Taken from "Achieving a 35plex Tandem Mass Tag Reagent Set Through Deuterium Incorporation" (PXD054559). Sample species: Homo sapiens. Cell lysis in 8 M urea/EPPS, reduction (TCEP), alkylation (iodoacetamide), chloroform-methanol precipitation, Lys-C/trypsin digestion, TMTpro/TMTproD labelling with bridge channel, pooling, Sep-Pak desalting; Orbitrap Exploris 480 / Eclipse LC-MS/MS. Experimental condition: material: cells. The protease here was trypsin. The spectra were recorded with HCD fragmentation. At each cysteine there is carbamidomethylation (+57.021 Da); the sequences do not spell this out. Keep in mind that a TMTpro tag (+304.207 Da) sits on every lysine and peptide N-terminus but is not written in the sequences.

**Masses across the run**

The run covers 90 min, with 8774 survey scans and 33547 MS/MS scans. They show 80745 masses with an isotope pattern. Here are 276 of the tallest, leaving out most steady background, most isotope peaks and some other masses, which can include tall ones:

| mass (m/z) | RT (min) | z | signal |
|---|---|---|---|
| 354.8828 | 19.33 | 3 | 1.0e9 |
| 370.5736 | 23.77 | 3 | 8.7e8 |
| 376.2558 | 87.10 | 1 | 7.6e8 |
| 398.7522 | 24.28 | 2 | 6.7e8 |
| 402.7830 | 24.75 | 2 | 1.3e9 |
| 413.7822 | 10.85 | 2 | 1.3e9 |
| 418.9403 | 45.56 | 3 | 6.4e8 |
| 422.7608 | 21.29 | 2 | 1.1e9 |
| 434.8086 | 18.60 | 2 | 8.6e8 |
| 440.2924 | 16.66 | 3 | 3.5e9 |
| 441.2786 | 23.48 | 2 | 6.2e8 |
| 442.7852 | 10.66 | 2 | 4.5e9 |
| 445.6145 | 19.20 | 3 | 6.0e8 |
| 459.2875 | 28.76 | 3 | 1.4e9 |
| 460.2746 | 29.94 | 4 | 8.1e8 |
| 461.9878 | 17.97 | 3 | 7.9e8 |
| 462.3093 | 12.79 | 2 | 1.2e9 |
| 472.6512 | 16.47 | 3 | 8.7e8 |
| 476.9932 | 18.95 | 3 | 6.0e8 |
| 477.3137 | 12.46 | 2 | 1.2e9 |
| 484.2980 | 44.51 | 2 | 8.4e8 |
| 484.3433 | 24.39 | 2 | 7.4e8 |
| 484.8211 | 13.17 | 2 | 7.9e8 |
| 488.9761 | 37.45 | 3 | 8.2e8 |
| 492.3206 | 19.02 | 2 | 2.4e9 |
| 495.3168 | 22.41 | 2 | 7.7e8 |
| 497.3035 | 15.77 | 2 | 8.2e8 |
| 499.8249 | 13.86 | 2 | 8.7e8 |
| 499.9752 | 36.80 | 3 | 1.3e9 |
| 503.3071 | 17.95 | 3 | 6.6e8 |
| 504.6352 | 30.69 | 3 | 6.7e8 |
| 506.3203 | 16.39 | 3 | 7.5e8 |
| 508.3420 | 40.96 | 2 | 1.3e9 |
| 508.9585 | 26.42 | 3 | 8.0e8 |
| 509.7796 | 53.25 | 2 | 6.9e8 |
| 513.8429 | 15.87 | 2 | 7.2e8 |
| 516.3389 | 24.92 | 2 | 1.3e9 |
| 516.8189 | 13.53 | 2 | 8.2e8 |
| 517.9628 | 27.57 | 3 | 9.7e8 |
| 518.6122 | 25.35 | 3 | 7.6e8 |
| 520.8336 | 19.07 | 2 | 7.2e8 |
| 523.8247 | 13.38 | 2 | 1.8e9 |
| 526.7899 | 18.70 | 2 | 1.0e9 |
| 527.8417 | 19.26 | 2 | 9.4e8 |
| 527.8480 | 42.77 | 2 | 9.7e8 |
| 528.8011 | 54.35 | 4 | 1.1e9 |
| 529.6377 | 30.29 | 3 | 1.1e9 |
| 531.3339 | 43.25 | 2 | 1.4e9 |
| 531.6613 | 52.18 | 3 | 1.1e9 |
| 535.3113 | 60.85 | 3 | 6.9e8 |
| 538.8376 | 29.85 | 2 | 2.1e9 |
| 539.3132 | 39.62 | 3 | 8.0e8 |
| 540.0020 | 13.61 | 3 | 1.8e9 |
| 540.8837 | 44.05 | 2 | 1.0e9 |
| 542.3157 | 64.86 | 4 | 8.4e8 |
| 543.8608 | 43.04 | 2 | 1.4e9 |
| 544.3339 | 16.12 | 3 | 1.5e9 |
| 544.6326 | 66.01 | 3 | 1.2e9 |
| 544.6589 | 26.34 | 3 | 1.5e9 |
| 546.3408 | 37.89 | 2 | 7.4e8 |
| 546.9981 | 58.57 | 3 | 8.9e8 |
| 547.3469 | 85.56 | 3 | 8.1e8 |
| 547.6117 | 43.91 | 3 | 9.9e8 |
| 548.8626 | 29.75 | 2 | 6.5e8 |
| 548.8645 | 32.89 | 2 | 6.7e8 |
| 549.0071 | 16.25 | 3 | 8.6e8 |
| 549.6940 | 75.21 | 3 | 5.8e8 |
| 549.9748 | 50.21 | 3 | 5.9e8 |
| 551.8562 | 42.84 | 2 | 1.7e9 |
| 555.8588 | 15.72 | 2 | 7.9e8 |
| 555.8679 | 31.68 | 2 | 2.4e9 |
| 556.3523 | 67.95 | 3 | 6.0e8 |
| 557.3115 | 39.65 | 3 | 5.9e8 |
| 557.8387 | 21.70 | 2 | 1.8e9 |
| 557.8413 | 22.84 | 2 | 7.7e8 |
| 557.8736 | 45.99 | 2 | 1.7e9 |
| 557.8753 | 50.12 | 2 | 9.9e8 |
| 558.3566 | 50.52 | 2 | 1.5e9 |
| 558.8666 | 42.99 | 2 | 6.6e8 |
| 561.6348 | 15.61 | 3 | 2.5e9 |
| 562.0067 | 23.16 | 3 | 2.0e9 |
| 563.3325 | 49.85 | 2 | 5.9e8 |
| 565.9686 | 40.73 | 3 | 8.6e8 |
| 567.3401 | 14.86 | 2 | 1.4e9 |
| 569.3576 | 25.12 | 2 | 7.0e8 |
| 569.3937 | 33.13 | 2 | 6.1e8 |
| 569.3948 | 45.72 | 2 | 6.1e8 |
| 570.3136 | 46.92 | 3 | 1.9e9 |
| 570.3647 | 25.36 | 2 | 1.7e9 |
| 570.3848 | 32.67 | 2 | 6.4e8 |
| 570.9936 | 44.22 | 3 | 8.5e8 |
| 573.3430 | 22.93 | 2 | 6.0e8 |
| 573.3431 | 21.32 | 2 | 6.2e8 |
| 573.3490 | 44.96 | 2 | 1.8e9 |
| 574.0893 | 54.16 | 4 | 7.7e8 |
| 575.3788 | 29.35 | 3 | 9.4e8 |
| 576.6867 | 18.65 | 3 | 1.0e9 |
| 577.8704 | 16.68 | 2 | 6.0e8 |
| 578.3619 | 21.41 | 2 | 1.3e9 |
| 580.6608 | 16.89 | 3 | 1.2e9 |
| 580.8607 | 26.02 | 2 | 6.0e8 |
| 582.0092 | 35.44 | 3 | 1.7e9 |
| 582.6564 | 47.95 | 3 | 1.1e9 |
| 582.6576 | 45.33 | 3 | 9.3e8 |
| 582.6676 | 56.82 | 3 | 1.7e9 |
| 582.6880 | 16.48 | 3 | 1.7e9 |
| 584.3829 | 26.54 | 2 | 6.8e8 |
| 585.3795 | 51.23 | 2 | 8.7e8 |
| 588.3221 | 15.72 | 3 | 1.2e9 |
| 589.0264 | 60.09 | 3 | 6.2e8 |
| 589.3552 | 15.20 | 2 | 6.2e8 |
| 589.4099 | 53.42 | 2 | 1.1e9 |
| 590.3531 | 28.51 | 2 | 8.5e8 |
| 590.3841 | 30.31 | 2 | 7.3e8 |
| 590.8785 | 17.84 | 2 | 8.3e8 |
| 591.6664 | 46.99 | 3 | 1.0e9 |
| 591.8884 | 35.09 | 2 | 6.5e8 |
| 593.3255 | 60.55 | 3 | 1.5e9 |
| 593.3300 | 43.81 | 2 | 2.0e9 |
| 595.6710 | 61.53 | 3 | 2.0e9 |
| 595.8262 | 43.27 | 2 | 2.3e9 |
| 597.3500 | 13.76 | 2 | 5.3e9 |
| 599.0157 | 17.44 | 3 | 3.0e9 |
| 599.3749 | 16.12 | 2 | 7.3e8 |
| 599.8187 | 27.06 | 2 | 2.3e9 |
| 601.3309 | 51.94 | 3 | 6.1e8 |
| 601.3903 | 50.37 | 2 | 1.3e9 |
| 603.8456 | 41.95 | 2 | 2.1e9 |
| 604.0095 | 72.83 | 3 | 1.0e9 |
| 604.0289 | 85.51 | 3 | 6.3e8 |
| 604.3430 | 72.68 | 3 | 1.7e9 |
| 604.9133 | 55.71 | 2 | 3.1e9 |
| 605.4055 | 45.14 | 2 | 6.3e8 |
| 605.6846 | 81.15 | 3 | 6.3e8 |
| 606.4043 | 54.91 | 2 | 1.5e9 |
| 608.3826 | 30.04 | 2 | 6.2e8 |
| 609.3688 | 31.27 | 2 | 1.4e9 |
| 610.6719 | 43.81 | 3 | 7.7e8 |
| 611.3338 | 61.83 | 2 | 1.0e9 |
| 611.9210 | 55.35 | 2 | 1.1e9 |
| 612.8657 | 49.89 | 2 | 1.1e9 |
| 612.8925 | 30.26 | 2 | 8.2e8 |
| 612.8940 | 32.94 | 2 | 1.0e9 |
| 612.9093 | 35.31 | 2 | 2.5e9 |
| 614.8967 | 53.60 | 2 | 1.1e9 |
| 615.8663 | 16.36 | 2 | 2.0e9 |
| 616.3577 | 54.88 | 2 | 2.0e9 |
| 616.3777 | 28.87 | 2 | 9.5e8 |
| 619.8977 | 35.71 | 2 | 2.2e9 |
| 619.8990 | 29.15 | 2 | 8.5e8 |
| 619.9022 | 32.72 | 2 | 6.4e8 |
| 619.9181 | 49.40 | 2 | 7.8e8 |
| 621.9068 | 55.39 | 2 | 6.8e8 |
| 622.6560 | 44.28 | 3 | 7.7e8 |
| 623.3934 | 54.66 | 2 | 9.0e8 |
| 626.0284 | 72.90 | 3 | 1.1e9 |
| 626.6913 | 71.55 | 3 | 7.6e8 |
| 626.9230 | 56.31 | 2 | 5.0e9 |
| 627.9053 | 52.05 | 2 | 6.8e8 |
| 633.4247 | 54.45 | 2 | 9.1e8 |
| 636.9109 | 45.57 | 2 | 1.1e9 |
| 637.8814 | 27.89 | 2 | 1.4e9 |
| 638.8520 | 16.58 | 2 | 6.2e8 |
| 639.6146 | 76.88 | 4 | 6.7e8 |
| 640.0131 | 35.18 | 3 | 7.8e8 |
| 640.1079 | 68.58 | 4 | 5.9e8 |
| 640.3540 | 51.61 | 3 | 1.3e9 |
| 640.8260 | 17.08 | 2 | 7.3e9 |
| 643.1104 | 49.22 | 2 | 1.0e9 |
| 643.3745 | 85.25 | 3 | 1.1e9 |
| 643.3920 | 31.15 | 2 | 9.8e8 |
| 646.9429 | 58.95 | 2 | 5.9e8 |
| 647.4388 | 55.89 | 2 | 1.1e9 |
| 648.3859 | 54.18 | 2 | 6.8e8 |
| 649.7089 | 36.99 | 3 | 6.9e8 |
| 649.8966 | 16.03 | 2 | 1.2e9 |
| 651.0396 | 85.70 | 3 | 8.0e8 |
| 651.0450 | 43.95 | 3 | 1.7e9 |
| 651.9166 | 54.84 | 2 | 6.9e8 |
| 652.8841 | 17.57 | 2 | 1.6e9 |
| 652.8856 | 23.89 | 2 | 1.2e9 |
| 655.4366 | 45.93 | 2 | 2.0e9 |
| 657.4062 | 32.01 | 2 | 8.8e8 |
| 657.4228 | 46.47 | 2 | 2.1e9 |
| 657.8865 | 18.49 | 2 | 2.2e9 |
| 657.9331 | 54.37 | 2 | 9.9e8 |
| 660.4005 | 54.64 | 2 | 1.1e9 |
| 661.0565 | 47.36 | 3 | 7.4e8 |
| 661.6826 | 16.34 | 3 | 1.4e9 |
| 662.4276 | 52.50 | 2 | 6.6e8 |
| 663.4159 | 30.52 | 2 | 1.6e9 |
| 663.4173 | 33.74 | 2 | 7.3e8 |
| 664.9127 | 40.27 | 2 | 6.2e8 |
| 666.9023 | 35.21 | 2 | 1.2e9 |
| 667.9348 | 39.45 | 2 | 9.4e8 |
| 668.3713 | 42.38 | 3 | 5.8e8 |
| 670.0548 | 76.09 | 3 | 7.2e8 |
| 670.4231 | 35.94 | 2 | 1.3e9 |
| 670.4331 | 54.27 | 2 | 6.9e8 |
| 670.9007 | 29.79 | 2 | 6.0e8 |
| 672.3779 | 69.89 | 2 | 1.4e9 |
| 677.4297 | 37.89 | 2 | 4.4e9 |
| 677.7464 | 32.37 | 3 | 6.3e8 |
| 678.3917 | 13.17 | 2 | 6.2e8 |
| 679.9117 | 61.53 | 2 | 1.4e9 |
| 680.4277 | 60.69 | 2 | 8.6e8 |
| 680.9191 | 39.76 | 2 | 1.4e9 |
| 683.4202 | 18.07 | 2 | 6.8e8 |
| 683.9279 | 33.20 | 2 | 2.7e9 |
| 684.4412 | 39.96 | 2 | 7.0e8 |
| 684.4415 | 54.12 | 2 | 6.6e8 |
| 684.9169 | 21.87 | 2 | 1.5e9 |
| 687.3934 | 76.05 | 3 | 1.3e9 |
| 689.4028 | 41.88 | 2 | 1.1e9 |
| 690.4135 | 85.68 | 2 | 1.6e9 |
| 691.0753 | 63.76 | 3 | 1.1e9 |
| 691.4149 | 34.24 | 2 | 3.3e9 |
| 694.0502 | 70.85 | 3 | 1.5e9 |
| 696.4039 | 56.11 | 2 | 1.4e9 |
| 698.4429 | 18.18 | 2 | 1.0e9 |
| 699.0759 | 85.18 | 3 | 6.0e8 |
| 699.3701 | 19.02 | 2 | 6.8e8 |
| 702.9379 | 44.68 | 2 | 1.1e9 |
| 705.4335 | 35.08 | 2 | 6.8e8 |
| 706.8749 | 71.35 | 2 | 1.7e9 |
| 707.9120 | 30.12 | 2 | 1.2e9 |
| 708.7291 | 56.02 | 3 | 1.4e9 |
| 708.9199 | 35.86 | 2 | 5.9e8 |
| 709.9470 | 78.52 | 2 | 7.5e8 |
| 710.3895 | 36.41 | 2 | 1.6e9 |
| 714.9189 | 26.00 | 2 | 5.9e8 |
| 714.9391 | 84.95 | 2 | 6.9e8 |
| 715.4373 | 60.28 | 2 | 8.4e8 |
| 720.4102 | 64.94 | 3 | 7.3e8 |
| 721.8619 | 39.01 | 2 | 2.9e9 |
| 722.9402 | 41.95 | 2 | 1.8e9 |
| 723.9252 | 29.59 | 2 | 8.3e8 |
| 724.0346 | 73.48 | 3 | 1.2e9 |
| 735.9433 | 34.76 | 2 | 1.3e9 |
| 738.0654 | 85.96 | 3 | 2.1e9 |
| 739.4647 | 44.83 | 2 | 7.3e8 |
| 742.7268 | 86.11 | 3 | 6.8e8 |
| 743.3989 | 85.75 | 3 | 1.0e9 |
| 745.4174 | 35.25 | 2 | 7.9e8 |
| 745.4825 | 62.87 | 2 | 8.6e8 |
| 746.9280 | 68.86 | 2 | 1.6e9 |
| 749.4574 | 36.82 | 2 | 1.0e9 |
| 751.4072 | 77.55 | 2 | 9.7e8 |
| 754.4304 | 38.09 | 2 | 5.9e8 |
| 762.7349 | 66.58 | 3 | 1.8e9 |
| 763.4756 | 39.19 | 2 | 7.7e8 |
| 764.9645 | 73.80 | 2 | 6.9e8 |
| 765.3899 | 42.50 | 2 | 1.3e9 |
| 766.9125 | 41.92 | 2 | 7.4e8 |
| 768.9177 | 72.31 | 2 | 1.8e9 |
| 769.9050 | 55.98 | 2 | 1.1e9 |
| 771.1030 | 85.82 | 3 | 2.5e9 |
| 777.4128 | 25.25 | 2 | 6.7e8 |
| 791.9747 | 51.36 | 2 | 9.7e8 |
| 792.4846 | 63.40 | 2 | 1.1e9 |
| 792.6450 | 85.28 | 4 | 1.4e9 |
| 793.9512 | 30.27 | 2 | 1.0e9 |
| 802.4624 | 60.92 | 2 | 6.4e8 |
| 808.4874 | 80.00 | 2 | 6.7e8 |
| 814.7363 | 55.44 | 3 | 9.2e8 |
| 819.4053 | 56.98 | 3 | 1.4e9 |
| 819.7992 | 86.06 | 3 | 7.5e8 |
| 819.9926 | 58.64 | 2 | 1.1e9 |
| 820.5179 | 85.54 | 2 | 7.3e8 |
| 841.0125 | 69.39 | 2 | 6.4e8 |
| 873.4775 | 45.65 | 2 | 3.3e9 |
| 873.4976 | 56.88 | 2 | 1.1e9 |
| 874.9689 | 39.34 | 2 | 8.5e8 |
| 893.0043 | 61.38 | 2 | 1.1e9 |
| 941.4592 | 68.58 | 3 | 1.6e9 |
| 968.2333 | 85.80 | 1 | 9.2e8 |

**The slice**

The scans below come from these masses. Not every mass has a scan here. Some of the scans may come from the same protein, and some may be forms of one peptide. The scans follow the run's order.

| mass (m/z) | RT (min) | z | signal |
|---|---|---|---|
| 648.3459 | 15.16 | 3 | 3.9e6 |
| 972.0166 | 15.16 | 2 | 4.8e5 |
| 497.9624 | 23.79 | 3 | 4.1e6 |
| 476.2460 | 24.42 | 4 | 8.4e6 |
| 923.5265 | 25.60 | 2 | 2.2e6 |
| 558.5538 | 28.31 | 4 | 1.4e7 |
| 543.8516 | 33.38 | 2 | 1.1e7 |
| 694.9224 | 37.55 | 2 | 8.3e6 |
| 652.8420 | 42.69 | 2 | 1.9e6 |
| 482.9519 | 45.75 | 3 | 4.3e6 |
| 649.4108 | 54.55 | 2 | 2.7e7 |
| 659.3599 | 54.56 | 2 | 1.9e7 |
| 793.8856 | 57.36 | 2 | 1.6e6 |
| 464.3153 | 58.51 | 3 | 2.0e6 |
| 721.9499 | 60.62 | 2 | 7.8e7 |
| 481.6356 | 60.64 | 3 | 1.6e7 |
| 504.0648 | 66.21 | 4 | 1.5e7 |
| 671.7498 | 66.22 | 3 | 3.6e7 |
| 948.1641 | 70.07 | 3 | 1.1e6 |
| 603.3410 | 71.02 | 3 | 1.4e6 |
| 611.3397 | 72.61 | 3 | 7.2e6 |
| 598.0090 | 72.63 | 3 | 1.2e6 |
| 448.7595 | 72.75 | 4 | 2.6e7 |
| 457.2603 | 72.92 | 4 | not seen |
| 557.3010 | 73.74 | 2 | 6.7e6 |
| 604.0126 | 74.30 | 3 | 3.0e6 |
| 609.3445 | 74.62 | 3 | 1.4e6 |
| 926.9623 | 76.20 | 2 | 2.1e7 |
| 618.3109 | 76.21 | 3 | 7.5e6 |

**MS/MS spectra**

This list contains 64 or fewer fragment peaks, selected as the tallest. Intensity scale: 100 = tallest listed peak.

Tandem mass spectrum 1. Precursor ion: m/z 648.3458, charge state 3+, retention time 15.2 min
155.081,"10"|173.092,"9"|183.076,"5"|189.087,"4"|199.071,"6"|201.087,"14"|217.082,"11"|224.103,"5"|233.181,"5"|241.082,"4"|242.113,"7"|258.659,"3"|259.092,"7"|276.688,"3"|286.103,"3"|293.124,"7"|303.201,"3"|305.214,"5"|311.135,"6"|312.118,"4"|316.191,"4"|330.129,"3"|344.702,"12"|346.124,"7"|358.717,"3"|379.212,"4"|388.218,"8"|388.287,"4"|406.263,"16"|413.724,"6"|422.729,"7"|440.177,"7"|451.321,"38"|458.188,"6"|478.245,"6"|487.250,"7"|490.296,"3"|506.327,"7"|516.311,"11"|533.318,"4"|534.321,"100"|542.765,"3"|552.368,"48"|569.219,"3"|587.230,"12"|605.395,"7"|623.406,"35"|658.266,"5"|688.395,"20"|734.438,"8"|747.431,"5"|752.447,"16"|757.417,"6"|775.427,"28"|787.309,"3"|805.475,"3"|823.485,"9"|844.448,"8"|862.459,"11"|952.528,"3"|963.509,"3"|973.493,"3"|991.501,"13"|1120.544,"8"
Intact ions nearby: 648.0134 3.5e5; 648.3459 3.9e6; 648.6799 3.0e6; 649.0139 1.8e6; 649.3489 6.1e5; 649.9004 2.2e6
Suggested sequence: TQPGSSEEAEATK 0.99
Protein: Rho guanine nucleotide exchange factor 5 (ARHGEF5, Q12774)
What each peak is:
451.321,y1
552.368,y2
276.688,y2++
623.406,y3
752.447,y4
823.485,y5
952.528,y6
406.263,b1
534.321,b2
688.395,b4
775.427,b5
862.459,b6
991.501,b7
1120.544,b8
605.395,y3-H2O
303.201,y3-H2O++
734.438,y4-H2O
805.475,y5-H2O
516.311,b2-H2O
757.417,b5-H2O
844.448,b6-H2O
973.493,b7-H2O
506.327,a2
747.431,a5
963.509,a7
155.081,int. PG
173.092,int. AT
183.076,int. EA-H2O
189.087,int. SE-CO
199.071,int. SE-H2O
201.087,int. EA
217.082,int. SE
224.103,int. PGS-H2O
241.082,int. EE-H2O
242.113,int. PGS
259.092,int. EE
312.118,int. EEA-H2O
330.129,int. EEA
346.124,int. SEE
458.188,int. PGSSE
587.230,int. PGSSEE
305.214,cleaved tag

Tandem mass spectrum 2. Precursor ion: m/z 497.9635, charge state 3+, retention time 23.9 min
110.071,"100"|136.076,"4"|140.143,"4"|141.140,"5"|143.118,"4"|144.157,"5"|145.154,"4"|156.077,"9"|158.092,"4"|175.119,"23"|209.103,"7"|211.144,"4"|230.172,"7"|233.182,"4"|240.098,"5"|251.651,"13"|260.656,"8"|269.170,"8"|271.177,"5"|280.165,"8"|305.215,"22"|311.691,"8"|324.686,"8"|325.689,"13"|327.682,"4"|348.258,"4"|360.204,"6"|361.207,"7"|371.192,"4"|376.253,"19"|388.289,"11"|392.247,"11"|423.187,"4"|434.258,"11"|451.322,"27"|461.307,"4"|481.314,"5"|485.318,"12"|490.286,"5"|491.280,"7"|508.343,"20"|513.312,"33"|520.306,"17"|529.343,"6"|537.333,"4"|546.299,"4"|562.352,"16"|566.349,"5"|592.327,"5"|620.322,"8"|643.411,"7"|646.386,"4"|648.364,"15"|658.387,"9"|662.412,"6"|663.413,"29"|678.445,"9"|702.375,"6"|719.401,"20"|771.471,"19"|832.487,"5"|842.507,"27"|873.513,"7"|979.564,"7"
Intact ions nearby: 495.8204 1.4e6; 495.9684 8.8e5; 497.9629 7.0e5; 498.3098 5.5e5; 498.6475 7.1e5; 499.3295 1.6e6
Suggested sequence: AHHALEQLIR 0.99
Protein: Rho guanine nucleotide exchange factor 5 (ARHGEF5, Q12774)
What each peak is:
175.119,y1
529.343,y4
658.387,y5
771.471,y6
842.507,y7
979.564,y8
490.286,y8++
376.253,b1
513.312,b2
325.689,b3++
361.207,b4++
546.299,b7++
158.092,y1-NH3
271.177,y2-NH3
348.258,a1
485.318,a2
209.103,int. HA
371.192,int. LEQ
110.071,immonium H
305.215,cleaved tag

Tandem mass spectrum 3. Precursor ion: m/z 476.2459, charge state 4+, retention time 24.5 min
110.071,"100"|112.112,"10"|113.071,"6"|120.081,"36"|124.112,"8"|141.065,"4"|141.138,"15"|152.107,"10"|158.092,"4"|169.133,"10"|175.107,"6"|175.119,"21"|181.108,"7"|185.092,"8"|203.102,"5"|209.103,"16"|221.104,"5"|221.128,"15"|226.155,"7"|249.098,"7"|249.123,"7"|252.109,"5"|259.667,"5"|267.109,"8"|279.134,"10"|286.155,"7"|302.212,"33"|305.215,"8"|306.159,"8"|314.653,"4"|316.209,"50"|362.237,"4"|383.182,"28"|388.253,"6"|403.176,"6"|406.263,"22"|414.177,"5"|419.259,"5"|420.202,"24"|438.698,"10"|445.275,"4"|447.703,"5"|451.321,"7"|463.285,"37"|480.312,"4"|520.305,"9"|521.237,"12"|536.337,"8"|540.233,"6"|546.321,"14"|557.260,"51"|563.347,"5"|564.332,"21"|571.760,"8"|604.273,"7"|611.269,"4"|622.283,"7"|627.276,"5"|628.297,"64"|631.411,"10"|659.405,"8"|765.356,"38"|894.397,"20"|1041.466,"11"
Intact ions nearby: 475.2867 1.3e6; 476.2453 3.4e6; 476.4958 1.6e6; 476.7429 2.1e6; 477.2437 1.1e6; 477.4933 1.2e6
Suggested sequence: no reliable match

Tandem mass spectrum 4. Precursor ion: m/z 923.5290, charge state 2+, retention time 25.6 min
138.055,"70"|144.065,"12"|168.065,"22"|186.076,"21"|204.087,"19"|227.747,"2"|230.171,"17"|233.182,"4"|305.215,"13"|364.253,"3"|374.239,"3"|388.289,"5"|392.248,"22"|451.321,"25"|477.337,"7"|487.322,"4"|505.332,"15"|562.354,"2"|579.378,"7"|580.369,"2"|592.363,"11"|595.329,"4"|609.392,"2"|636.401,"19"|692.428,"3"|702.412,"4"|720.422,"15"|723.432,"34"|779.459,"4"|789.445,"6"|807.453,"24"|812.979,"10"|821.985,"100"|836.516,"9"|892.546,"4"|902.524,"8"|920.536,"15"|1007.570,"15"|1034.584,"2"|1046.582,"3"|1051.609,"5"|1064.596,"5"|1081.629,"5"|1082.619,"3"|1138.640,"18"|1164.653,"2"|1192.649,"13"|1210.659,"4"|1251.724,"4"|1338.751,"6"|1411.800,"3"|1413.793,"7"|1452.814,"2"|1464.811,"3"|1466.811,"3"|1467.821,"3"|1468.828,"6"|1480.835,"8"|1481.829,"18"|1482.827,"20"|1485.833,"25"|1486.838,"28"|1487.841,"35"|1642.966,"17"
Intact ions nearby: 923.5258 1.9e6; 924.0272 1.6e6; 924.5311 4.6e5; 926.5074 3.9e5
Suggested sequence: SISQSISGQK and O-linked sugar of composition HexNAc1 (+203.079 Da), position not fixed by the fragments 0.90
Protein: Transcriptional repressor p66-beta (GATAD2B, Q8WXI9)
What each peak is:
451.321,y1
579.378,y2
636.401,y3
723.432,y4
836.516,y5
1051.609,y7
1138.640,y8
1251.724,y9
392.248,b1
505.332,b2
592.363,b3
720.422,b4
807.453,b5
920.536,b6
1007.570,b7
1064.596,b8
1192.649,b9
562.354,y2-NH3
1034.584,y7-NH3
487.322,b2-H2O
702.412,b4-H2O
789.445,b5-H2O
902.524,b6-H2O
1046.582,b8-H2O
364.253,a1
477.337,a2
692.428,a4
779.459,a5
892.546,a6
1164.653,a9
138.055,HexNAc fragment oxonium
144.065,HexNAc fragment oxonium
168.065,HexNAc-2H2O oxonium
186.076,HexNAc-H2O oxonium
204.087,HexNAc oxonium
821.985,Y0++
1642.966,Y0
305.215,cleaved tag

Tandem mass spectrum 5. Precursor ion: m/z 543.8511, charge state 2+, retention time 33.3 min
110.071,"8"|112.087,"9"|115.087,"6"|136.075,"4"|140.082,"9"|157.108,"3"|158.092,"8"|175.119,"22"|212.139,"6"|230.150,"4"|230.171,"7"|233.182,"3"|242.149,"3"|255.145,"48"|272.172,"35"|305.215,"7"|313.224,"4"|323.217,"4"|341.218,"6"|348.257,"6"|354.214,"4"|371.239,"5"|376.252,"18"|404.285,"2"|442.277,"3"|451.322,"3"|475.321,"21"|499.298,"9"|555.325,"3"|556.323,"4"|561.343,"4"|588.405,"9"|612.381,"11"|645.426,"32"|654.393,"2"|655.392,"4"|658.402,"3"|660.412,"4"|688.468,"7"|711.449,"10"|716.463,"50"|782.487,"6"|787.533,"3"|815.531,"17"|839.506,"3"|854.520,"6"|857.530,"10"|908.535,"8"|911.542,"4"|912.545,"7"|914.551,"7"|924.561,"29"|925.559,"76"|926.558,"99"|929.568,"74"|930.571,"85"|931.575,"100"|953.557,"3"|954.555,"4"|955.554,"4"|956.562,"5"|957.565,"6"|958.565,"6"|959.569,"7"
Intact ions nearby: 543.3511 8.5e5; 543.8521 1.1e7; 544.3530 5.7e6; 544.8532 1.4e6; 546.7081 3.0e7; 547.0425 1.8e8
Suggested sequence: AVLGAVPR 0.99
Protein: Alpha-N-acetylglucosaminidase (NAGLU, P54802)
What each peak is:
175.119,y1
272.172,y2
371.239,y3
442.277,y4
499.298,y5
612.381,y6
711.449,y7
376.252,b1
475.321,b2
588.405,b3
645.426,b4
716.463,b5
815.531,b6
157.108,y1-H2O
158.092,y1-NH3
255.145,y2-NH3
354.214,y3-NH3
348.257,a1
688.468,a5
787.533,a6
242.149,int. LGA
341.218,int. VLGA
112.087,immonium R-NH3
305.215,cleaved tag

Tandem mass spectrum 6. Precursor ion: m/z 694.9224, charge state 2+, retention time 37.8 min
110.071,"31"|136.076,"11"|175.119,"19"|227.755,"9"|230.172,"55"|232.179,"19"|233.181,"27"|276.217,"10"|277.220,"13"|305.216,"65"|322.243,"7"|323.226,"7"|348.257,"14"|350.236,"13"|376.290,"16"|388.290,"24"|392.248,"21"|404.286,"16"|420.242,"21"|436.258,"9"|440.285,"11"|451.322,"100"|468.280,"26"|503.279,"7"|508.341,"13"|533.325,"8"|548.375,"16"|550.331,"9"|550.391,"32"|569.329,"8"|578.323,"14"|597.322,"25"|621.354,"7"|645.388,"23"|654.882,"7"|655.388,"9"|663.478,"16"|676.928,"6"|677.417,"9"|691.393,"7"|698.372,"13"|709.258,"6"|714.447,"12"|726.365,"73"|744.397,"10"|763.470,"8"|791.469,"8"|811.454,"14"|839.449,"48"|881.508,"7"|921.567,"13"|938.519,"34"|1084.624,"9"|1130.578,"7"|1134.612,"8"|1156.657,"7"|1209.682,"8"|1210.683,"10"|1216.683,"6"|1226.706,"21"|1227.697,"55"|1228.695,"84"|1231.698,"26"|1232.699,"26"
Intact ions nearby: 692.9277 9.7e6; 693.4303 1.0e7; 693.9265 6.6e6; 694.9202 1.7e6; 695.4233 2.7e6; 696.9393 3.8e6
Suggested sequence: SQTFLGK 0.90
Protein: Rho guanine nucleotide exchange factor 5 (ARHGEF5, Q12774) (or a close relative)
What each peak is:
451.322,y1
508.341,y2
392.248,b1
621.354,b3
881.508,b5
503.279,b2-NH3
305.216,cleaved tag

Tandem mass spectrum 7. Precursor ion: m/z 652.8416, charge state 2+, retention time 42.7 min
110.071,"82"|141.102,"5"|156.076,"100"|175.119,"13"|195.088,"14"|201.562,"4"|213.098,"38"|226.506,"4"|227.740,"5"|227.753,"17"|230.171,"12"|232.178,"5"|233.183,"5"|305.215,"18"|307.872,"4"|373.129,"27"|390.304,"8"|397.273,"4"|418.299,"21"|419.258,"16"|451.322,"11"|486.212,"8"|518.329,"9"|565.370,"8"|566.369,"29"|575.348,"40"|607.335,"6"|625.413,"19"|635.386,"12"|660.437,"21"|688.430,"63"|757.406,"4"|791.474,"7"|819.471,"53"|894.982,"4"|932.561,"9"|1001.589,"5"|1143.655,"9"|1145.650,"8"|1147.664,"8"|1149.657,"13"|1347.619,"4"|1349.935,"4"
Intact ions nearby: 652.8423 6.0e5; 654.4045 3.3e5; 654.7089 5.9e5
Suggested sequence: NVGLMICGH 0.99
Protein: Solute carrier family 12 member 2 (SLC12A2, P55011)
What each peak is:
156.076,y1
213.098,y2
373.129,y3
486.212,y4
419.258,b1
518.329,b2
575.348,b3
688.430,b4
819.471,b5
932.561,b6
195.088,y2-H2O
660.437,a4
791.474,a5
110.071,immonium H
305.215,cleaved tag

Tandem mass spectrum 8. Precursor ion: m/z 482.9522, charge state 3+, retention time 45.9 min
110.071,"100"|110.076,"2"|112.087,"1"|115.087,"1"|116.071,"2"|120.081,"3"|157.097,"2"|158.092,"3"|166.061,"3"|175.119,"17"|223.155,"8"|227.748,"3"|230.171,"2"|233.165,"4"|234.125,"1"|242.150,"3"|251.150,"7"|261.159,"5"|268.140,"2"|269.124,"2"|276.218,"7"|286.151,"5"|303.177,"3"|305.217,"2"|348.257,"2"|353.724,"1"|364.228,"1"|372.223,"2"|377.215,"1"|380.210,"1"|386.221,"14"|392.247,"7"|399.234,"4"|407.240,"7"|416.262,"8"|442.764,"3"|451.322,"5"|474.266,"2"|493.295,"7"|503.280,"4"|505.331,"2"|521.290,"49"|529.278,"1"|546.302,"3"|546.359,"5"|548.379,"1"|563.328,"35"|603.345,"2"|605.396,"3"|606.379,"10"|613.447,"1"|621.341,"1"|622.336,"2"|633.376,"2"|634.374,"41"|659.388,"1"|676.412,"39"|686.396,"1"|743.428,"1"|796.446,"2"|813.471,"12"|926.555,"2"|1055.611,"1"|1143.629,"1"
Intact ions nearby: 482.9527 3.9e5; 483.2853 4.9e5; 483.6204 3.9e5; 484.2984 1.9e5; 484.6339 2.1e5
Suggested sequence: SEIHLFLQR 0.99
Protein: Superkiller complex protein 2 (SKIC2, Q15477)
What each peak is:
175.119,y1
303.177,y2
416.262,y3
563.328,y4
676.412,y5
813.471,y6
407.240,y6++
926.555,y7
1055.611,y8
392.247,b1
521.290,b2
634.374,b3
386.221,b4++
442.764,b5++
158.092,y1-NH3
286.151,y2-NH3
399.234,y3-NH3
546.302,y4-NH3
659.388,y5-NH3
796.446,y6-NH3
503.280,b2-H2O
377.215,b4-H2O++
493.295,a2
606.379,a3
223.155,int. IH-CO
233.165,int. LF-CO
242.150,int. LQ
251.150,int. IH
261.159,int. LF
110.071,immonium H
112.087,immonium R-NH3
120.081,immonium F
305.217,cleaved tag

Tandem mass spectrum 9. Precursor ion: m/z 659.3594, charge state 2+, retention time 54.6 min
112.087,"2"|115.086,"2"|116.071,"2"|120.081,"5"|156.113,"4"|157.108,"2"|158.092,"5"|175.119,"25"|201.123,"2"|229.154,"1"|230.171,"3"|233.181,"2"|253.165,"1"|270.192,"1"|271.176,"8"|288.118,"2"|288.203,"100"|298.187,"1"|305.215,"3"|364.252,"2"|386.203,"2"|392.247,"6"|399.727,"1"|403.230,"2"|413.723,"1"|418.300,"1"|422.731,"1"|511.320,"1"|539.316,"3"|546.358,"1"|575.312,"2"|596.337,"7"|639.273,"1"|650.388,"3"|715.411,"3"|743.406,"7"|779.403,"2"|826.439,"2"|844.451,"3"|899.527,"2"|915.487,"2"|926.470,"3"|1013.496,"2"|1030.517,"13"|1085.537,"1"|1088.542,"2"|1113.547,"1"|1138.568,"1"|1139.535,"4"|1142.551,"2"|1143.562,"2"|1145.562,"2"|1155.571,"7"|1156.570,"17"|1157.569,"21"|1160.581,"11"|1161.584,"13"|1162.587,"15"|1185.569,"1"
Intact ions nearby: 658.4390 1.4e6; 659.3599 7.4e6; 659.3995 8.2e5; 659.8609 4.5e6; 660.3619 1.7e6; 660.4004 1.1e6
Suggested sequence: SFGFTADLR 0.99
Protein: Elongation factor 2 (EEF2, P13639)
What each peak is:
175.119,y1
288.203,y2
403.230,y3
575.312,y5
779.403,y7
926.470,y8
392.247,b1
539.316,b2
596.337,b3
743.406,b4
844.451,b5
915.487,b6
1030.517,b7
157.108,y1-H2O
158.092,y1-NH3
270.192,y2-H2O
271.176,y2-NH3
386.203,y3-NH3
826.439,b5-H2O
364.252,a1
511.320,a2
715.411,a4
288.118,int. TAD
112.087,immonium R-NH3
120.081,immonium F
305.215,cleaved tag

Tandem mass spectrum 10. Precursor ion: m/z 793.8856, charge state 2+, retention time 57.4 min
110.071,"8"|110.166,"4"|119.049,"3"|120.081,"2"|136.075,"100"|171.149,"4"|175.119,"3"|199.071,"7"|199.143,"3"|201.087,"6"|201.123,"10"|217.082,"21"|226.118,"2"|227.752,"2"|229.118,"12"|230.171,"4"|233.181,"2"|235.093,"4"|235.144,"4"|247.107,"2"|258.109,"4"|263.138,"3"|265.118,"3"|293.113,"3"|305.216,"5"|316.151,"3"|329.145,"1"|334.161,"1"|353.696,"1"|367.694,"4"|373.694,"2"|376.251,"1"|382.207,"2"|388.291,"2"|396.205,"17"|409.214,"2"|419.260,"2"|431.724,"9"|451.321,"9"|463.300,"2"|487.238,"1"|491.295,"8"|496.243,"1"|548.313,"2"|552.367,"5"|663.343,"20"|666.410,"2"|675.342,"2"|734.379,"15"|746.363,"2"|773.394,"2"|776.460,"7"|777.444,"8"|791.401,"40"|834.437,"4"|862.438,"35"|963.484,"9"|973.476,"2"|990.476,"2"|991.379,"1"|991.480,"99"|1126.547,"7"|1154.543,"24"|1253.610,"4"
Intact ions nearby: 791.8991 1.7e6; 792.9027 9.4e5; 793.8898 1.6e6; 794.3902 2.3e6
Suggested sequence: WGDAGAEYVVES 0.99
Protein: Glyceraldehyde-3-phosphate dehydrogenase (GAPDH, P04406)
What each peak is:
235.093,y2
334.161,y3
491.295,b1
548.313,b2
663.343,b3
734.379,b4
791.401,b5
862.438,b6
991.480,b7
1154.543,b8
1253.610,b9
217.082,y2-H2O
316.151,y3-H2O
773.394,b5-H2O
973.476,b7-H2O
463.300,a1
834.437,a6
963.484,a7
1126.547,a8
171.149,int. VV-CO
199.143,int. VV
201.087,int. AE
201.123,int. VE-CO
229.118,int. VE
235.144,int. YV-CO
258.109,int. GAE
263.138,int. YV
265.118,int. EY-CO
293.113,int. EY
329.145,int. AGAE
136.075,immonium Y
305.216,cleaved tag

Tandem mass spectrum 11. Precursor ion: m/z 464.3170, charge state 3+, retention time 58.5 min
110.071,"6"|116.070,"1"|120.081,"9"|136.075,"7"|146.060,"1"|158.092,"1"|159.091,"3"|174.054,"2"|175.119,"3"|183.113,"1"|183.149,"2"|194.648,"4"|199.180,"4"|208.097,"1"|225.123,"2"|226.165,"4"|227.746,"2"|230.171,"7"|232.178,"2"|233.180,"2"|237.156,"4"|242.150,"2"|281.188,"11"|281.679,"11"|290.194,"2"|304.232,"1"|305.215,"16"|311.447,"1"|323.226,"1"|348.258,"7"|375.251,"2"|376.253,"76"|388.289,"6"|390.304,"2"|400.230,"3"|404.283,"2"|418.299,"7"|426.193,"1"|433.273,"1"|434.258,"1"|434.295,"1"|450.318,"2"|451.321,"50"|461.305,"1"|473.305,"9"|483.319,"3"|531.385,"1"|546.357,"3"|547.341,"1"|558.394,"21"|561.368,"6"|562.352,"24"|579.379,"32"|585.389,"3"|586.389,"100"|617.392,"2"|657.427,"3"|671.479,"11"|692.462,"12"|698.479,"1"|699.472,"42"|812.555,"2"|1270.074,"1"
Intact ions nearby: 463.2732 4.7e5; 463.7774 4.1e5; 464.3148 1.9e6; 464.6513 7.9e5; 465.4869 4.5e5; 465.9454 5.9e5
Suggested sequence: APLLLQK 0.90
Protein: Fanconi anemia core complex-associated protein 24 (FAAP24, Q9BTP7)
What each peak is:
451.321,y1
226.165,y1++
579.379,y2
290.194,y2++
692.462,y3
376.253,b1
473.305,b2
586.389,b3
699.472,b4
812.555,b5
434.295,y1-NH3
561.368,y2-H2O
562.352,y2-NH3
281.679,y2-NH3++
348.258,a1
558.394,a3
671.479,a4
242.150,int. LQ
305.215,cleaved tag

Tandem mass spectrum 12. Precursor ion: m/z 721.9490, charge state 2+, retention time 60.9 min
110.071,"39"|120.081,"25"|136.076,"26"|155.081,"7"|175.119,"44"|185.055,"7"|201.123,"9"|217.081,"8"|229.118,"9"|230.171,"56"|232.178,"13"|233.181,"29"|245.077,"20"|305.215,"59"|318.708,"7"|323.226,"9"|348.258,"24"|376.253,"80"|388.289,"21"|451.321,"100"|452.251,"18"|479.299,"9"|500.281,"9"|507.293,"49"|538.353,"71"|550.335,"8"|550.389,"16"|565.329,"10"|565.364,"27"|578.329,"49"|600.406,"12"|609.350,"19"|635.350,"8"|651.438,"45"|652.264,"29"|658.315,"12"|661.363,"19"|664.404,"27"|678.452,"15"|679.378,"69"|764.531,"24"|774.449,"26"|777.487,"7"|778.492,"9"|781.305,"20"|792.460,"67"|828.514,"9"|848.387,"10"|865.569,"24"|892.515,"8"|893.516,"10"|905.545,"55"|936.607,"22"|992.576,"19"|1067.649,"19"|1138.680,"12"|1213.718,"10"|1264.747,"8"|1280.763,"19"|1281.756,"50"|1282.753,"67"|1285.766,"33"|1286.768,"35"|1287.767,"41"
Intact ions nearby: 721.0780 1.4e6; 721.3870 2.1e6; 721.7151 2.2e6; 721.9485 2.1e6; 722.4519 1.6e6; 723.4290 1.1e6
Suggested sequence: AMATLLSK 0.99
Protein: Solute carrier family 12 member 2 (SLC12A2, P55011)
What each peak is:
451.321,y1
538.353,y2
651.438,y3
865.569,y5
936.607,y6
1067.649,y7
376.253,b1
507.293,b2
578.329,b3
679.378,b4
792.460,b5
905.545,b6
992.576,b7
661.363,b4-H2O
774.449,b5-H2O
348.258,a1
479.299,a2
550.335,a3
201.123,int. LS
305.215,cleaved tag

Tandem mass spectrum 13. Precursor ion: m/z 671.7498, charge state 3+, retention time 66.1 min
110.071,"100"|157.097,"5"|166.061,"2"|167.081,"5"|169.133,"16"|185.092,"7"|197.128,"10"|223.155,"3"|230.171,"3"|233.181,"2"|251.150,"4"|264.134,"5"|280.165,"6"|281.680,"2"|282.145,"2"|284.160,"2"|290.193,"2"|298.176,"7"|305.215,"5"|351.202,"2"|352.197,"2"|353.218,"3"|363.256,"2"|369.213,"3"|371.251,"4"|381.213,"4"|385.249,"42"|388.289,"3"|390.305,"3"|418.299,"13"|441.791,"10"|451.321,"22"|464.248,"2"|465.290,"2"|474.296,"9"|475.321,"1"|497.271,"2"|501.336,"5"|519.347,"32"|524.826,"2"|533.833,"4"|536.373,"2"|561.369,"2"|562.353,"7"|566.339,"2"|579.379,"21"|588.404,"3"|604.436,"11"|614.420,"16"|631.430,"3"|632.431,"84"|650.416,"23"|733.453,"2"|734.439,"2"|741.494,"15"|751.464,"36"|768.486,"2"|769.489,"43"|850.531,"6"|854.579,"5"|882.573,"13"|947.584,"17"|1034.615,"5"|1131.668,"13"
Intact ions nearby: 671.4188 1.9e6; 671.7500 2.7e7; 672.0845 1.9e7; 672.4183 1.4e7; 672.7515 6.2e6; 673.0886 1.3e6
Suggested sequence: ITIHLPSPVTAQK 0.99
Protein: Elongation factor 2 (EEF2, P13639)
What each peak is:
451.321,y1
579.379,y2
290.193,y2++
650.416,y3
751.464,y4
850.531,y5
947.584,y6
474.296,y6++
1034.615,y7
1131.668,y8
566.339,y8++
418.299,b1
519.347,b2
632.431,b3
769.489,b4
385.249,b4++
882.573,b5
441.791,b5++
533.833,b7++
561.369,y2-H2O
562.353,y2-NH3
281.680,y2-NH3++
733.453,y4-H2O
734.439,y4-NH3
465.290,y6-H2O++
501.336,b2-H2O
614.420,b3-H2O
524.826,b7-H2O++
390.305,a1
604.436,a3
741.494,a4
854.579,a5
157.097,int. PS-CO
167.081,int. PS-H2O
169.133,int. PV-CO
185.092,int. PS
197.128,int. PV
223.155,int. IH-CO
251.150,int. IH
264.134,int. PSP-H2O
280.165,int. LPS-H2O
282.145,int. PSP
284.160,int. SPV
298.176,int. LPS
352.197,int. TIH
369.213,int. PVTA
381.213,int. PSPV
497.271,int. PVTAQ
110.071,immonium H
305.215,cleaved tag

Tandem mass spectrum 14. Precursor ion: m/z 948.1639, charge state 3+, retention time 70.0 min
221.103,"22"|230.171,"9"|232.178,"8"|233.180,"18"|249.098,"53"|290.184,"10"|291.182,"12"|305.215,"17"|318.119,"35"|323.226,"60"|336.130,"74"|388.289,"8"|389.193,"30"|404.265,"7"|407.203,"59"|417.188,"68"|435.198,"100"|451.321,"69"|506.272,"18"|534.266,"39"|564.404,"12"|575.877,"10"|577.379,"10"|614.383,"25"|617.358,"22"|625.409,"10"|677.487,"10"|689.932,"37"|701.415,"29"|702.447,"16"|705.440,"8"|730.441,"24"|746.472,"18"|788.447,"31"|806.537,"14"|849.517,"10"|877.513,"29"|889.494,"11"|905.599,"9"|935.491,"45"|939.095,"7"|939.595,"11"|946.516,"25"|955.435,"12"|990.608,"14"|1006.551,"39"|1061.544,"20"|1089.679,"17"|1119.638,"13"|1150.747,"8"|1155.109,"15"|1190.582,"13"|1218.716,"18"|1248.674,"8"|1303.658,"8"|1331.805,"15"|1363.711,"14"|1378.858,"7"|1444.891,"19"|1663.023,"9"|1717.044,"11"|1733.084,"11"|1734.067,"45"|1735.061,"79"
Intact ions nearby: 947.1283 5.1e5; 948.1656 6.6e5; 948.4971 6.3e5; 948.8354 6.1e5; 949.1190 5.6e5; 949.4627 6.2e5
Suggested sequence: QHSVVPSQ(-17.03)IFELEDGTSSYK 0.20; else Q(-17.03)HSVVPSQIFELEDGTSSYK 0.15
Protein: Heterogeneous nuclear ribonucleoprotein L-like (HNRNPLL, Q8WVV9), if the peptide is right
What each peak is for the first candidate:
451.321,y1
614.383,y2
701.415,y3
788.447,y4
889.494,y5
946.516,y6
1061.544,y7
1190.582,y8
1303.658,y9
305.215,cleaved tag

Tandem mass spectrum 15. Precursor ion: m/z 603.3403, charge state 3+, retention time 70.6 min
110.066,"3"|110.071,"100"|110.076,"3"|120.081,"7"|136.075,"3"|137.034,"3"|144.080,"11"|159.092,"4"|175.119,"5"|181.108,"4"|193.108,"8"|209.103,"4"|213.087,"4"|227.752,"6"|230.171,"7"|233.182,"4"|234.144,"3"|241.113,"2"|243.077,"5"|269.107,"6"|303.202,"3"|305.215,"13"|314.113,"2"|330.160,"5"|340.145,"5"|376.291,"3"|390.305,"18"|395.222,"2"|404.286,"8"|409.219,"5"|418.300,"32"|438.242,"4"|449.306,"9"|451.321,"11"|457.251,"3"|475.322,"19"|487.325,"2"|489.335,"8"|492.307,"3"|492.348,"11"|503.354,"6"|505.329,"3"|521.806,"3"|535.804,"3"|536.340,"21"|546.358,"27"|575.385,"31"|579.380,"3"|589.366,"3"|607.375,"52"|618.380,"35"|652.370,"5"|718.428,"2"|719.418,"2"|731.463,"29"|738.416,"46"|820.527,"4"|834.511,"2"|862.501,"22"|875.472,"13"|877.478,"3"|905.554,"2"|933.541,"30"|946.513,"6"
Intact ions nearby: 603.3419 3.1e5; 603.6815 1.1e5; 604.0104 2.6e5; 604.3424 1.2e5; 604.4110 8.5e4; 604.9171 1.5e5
Suggested sequence: VVDLMAHM(+15.99)AS(-18.01)K 0.90
Protein: Glyceraldehyde-3-phosphate dehydrogenase (GAPDH, P04406)
What each peak is:
451.321,y1
738.416,y4
875.472,y5
438.242,y5++
946.513,y6
404.286,b1
503.354,b2
618.380,b3
731.463,b4
862.501,b5
933.541,b6
535.804,b7++
376.291,a1
834.511,a5
905.554,a6
181.108,int. AH-CO
209.103,int. AH
340.145,int. MAH
110.071,immonium H
305.215,cleaved tag

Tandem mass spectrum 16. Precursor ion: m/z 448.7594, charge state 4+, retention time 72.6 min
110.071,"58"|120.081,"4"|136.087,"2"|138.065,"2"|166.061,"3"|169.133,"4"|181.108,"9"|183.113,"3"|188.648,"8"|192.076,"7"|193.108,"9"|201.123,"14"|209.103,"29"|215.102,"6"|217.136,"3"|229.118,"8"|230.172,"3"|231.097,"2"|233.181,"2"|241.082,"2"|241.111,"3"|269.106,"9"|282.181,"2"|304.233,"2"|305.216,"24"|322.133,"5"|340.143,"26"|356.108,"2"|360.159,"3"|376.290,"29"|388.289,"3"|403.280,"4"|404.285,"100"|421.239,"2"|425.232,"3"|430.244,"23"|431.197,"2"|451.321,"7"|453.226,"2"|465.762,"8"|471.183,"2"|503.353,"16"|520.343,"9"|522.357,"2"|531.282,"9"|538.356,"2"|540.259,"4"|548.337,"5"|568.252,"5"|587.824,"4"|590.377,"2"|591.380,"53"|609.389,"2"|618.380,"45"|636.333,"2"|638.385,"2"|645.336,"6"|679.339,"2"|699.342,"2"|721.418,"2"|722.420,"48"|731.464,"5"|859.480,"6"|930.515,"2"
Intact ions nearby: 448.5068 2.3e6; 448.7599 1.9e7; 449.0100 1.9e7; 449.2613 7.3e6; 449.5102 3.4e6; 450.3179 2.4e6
Suggested sequence: none found

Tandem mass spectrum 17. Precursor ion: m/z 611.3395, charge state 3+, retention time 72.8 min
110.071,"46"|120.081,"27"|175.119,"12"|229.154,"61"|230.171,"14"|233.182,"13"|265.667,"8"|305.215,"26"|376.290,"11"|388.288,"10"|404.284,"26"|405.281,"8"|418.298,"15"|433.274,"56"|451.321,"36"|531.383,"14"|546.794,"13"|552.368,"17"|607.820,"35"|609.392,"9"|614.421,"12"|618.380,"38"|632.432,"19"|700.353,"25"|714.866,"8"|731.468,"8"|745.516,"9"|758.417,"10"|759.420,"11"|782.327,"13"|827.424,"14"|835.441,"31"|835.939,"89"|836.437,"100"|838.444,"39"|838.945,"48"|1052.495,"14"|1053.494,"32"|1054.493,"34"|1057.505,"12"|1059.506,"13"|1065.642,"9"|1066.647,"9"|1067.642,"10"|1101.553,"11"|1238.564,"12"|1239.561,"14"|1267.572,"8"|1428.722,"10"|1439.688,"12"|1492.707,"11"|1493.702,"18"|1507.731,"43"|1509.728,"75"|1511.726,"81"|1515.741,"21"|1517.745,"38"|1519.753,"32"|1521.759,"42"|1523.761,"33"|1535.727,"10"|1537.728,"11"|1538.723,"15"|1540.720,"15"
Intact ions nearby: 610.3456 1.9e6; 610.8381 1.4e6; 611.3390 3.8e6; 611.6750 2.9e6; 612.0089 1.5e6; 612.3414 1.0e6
Suggested sequence: unknown

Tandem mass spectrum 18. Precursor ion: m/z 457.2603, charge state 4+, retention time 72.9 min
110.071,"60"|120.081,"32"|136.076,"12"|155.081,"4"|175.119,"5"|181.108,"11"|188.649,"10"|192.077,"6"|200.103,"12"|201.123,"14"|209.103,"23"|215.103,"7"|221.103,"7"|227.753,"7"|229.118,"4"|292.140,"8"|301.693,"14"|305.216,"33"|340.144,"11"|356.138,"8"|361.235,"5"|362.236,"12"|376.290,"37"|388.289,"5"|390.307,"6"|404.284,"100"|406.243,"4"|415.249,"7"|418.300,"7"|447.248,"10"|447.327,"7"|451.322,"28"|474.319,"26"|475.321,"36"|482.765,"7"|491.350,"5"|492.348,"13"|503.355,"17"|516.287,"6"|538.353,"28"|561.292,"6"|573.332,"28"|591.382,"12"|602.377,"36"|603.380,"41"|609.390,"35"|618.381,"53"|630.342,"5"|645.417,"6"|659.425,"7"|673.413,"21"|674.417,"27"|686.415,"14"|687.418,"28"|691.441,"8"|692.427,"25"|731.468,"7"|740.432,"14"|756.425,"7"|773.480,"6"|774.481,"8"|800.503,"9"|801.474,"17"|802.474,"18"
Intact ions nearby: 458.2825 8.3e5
Compared with scan 15, this peptide measures about 18.01 Da heavier. The peaks in common include scan 15's b1, b2, b3, b4 and y1. Moved by the same mass, divided by the ion's charge: that scan's y4 to 756.425, y5++ to 447.248.
Suggested sequence: VVDLMAHM(+15.99)ASK 0.90; else VVDLM(+15.99)AHMASK 0.10
Protein: Glyceraldehyde-3-phosphate dehydrogenase (GAPDH, P04406)
What each peak is for the first candidate:
451.322,y1
538.353,y2
609.390,y3
756.425,y4
447.248,y5++
482.765,y6++
404.284,b1
503.355,b2
618.381,b3
731.468,b4
591.382,y3-H2O
692.427,y4-CH4SO
415.249,y5-CH4SO++
376.290,a1
340.144,int. MAH
356.138,int. AHM(+15.99)
110.071,immonium H
305.216,cleaved tag

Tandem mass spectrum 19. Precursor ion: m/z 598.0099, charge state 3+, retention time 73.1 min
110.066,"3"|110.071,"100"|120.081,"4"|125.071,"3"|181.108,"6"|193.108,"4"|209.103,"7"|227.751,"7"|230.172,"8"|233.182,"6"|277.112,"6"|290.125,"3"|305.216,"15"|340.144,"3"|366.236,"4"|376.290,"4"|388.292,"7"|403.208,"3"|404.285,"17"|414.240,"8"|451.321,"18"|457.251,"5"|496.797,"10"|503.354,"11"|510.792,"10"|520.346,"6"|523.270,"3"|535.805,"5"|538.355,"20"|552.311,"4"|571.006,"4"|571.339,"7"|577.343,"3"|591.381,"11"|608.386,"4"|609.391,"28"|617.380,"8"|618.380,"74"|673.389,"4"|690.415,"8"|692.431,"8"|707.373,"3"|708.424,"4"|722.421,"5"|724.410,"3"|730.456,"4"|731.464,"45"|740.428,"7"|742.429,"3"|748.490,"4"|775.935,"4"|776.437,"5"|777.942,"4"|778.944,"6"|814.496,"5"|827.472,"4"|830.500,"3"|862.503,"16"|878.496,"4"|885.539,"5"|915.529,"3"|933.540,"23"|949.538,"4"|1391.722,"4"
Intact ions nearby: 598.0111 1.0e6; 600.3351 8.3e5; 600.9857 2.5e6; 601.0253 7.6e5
Suggested sequence: not identified

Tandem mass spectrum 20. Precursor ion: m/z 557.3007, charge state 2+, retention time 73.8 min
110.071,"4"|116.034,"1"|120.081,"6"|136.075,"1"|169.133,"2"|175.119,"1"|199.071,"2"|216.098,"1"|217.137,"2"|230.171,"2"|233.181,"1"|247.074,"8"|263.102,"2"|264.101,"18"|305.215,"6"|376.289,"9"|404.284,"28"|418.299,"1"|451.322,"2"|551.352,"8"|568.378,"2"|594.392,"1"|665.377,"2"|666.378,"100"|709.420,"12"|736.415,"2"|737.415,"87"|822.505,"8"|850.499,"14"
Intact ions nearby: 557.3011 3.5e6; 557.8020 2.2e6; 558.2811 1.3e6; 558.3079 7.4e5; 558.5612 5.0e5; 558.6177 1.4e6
Suggested sequence: VFDAIMN 0.95
Protein: Elongation factor 2 (EEF2, P13639)
What each peak is:
264.101,y2
404.284,b1
551.352,b2
666.378,b3
737.415,b4
850.499,b5
116.034,y1-NH3
247.074,y2-NH3
376.289,a1
709.420,a4
822.505,a5
263.102,int. FD
120.081,immonium F
305.215,cleaved tag

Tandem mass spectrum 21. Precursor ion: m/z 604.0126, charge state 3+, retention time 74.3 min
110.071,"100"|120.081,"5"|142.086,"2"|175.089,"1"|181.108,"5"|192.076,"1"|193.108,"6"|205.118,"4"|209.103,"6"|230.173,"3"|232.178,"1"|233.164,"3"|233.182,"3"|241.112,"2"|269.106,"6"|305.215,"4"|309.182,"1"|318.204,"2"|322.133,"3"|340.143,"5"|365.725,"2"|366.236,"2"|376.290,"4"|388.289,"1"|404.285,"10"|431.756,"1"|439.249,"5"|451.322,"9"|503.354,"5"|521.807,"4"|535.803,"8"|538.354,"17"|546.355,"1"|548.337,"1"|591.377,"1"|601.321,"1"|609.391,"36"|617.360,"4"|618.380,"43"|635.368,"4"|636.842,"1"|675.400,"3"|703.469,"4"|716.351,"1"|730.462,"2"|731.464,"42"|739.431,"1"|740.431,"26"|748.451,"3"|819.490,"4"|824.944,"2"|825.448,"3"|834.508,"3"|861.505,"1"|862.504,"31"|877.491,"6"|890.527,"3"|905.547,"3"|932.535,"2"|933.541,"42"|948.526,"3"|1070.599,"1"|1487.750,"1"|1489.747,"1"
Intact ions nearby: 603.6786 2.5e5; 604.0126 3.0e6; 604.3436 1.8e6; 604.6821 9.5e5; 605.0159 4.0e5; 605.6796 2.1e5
Compared with scan 18, this peptide measures about 16.00 Da lighter. Shared peaks include that scan's b1, b2, b3, b4, y1, y2 and y3. Shifted by that mass, divided by the ion's charge: that scan's y4 to 740.431, y5++ to 439.249.
Suggested sequence: VVDLMAHMASK 0.99
Protein: Glyceraldehyde-3-phosphate dehydrogenase (GAPDH, P04406)
What each peak is:
451.322,y1
538.354,y2
609.391,y3
740.431,y4
877.491,y5
439.249,y5++
948.526,y6
404.285,b1
503.354,b2
618.380,b3
731.464,b4
862.504,b5
933.541,b6
1070.599,b7
535.803,b7++
601.321,b8++
636.842,b9++
591.377,y3-H2O
376.290,a1
703.469,a4
834.508,a5
905.547,a6
181.108,int. AH-CO
209.103,int. AH
241.112,int. HM-CO
269.106,int. HM
340.143,int. MAH
110.071,immonium H
305.215,cleaved tag

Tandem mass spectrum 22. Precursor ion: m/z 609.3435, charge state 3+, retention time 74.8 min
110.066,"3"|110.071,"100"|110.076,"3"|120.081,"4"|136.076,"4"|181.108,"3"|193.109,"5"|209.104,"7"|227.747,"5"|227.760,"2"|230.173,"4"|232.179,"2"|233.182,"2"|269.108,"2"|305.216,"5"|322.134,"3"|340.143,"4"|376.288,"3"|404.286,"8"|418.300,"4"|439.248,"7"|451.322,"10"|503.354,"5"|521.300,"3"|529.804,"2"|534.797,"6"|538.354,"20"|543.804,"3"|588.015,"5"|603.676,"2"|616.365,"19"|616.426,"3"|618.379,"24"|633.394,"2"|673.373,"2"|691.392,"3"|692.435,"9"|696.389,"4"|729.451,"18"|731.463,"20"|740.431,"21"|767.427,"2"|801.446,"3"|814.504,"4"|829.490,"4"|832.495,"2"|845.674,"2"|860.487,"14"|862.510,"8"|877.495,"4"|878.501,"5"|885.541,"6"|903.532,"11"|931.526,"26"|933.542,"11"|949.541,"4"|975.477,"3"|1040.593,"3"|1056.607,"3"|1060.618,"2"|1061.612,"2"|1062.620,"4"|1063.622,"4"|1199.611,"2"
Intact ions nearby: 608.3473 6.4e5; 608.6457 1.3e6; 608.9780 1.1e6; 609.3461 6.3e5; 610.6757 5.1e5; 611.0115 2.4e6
Same neutral mass as scan 18, at another charge, but 2 min later. A modification may sit on another residue here, which would move the fragments between the two sites. Recurring here: that scan's b1, b2, b3, b4, y1 and y2.
Suggested sequence: VVDLM(+15.99)AHMASK 0.99
Protein: Glyceraldehyde-3-phosphate dehydrogenase (GAPDH, P04406)
What each peak is:
451.322,y1
538.354,y2
740.431,y4
877.495,y5
439.248,y5++
404.286,b1
503.354,b2
618.379,b3
731.463,b4
878.501,b5
949.541,b6
543.804,b7++
814.504,b5-CH4SO
860.487,b5-H2O
885.541,b6-CH4SO
931.526,b6-H2O
534.797,b7-H2O++
1199.611,b8-H2O
376.288,a1
588.015,prec-CH4SO+++
603.676,prec-NH3+++
181.108,int. AH-CO
209.104,int. AH
269.108,int. HM
340.143,int. AHM
110.071,immonium H
305.216,cleaved tag

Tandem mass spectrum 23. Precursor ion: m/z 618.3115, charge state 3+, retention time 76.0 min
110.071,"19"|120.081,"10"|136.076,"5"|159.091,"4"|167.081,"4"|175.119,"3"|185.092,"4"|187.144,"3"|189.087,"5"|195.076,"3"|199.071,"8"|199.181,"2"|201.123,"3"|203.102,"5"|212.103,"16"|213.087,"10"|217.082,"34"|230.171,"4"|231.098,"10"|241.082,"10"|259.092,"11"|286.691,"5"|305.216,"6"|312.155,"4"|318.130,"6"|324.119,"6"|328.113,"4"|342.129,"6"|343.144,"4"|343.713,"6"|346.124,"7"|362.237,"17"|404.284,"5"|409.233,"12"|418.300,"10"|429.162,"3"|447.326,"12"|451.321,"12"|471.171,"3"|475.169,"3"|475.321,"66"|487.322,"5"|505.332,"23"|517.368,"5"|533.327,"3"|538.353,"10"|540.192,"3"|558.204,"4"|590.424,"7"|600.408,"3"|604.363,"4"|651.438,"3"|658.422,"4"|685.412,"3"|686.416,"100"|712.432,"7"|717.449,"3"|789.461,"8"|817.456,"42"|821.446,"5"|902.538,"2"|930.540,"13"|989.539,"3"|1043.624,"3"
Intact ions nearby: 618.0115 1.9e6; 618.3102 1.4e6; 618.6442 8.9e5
Suggested sequence: GIPNMLLSEEETES 0.90
Protein: Multifunctional methyltransferase subunit TRM112-like protein (TRMT112, Q9UI30)
What each peak is:
362.237,b1
475.321,b2
686.416,b4
817.456,b5
930.540,b6
1043.624,b7
217.082,y2-H2O
318.130,y3-H2O
447.326,a2
658.422,a4
789.461,a5
201.123,int. LS
203.102,int. ET-CO
212.103,int. PN
213.087,int. ET-H2O
231.098,int. ET
241.082,int. EE-H2O
259.092,int. EE
328.113,int. SEE-H2O
343.144,int. PNM
346.124,int. SEE
475.169,int. SEEE
305.216,cleaved tag

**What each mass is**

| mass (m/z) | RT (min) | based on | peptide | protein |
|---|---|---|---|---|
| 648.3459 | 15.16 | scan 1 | TQPGSSEEAEATK | ARHGEF5 |
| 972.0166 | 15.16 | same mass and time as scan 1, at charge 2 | TQPGSSEEAEATK | ARHGEF5 |
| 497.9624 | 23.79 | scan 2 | AHHALEQLIR | ARHGEF5 |
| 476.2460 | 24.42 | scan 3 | unassigned | - |
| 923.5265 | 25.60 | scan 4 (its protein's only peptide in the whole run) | SISQSISGQK + O-linked sugar of composition HexNAc1 (+203.079 Da) (site open) | GATAD2B (rests on one peptide) |
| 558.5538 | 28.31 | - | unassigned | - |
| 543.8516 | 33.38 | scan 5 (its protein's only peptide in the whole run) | AVLGAVPR | NAGLU (rests on one peptide) |
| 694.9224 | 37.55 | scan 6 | SQTFLGK | ARHGEF5 (or a close relative) |
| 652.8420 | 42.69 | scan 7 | NVGLMICGH | SLC12A2 |
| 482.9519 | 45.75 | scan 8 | SEIHLFLQR | SKIC2 |
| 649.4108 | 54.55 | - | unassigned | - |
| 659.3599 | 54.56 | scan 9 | SFGFTADLR | EEF2 |
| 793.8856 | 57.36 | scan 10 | WGDAGAEYVVES | GAPDH |
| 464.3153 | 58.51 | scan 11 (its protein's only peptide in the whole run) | APLLLQK | FAAP24 (rests on one peptide) |
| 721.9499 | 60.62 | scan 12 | AMATLLSK | SLC12A2 |
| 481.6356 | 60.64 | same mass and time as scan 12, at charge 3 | AMATLLSK | SLC12A2 |
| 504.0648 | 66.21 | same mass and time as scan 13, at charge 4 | ITIHLPSPVTAQK | EEF2 |
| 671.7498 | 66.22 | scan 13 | ITIHLPSPVTAQK | EEF2 |
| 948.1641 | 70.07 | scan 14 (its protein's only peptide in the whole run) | QHSVVPSQ(-17.03)IFELEDGTSSYK (only a guess) | HNRNPLL, if the peptide is right (rests on one peptide) |
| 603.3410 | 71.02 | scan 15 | VVDLMAHM(+15.99)AS(-18.01)K | GAPDH |
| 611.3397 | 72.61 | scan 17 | unassigned | - |
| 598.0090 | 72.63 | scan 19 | unassigned | - |
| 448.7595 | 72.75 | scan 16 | unassigned | - |
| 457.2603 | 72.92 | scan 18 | VVDLMAHM(+15.99)ASK (site uncertain) | GAPDH |
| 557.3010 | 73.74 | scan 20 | VFDAIMN | EEF2 |
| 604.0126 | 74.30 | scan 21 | VVDLMAHMASK | GAPDH |
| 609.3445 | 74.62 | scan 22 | VVDLM(+15.99)AHMASK | GAPDH |
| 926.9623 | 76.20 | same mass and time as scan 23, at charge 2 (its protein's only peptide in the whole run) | GIPNMLLSEEETES | TRMT112 (rests on one peptide) |
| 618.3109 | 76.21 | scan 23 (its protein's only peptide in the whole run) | GIPNMLLSEEETES | TRMT112 (rests on one peptide) |

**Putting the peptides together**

- Scans 1, 2 and 6: 3 peptides of Rho guanine nucleotide exchange factor 5 (ARHGEF5, Q12774). These scans cover residues 345-351 and 1331-1353 of its 1597 residues. 1 of the peptides could also come from a close relative.
- Scans 7 and 12: 2 peptides of Solute carrier family 12 member 2 (SLC12A2, P55011). These scans cover residues 814-822 and 1071-1078 of its 1212 residues.
- Scans 9, 13 and 20: 3 peptides of Elongation factor 2 (EEF2, P13639). These scans cover residues 300-306, 354-366 and 793-801 of its 858 residues.
- Scans 10, 15, 18, 21 and 22: 2 peptides of Glyceraldehyde-3-phosphate dehydrogenase (GAPDH, P04406). These scans cover residues 87-98 and 324-334 of its 335 residues.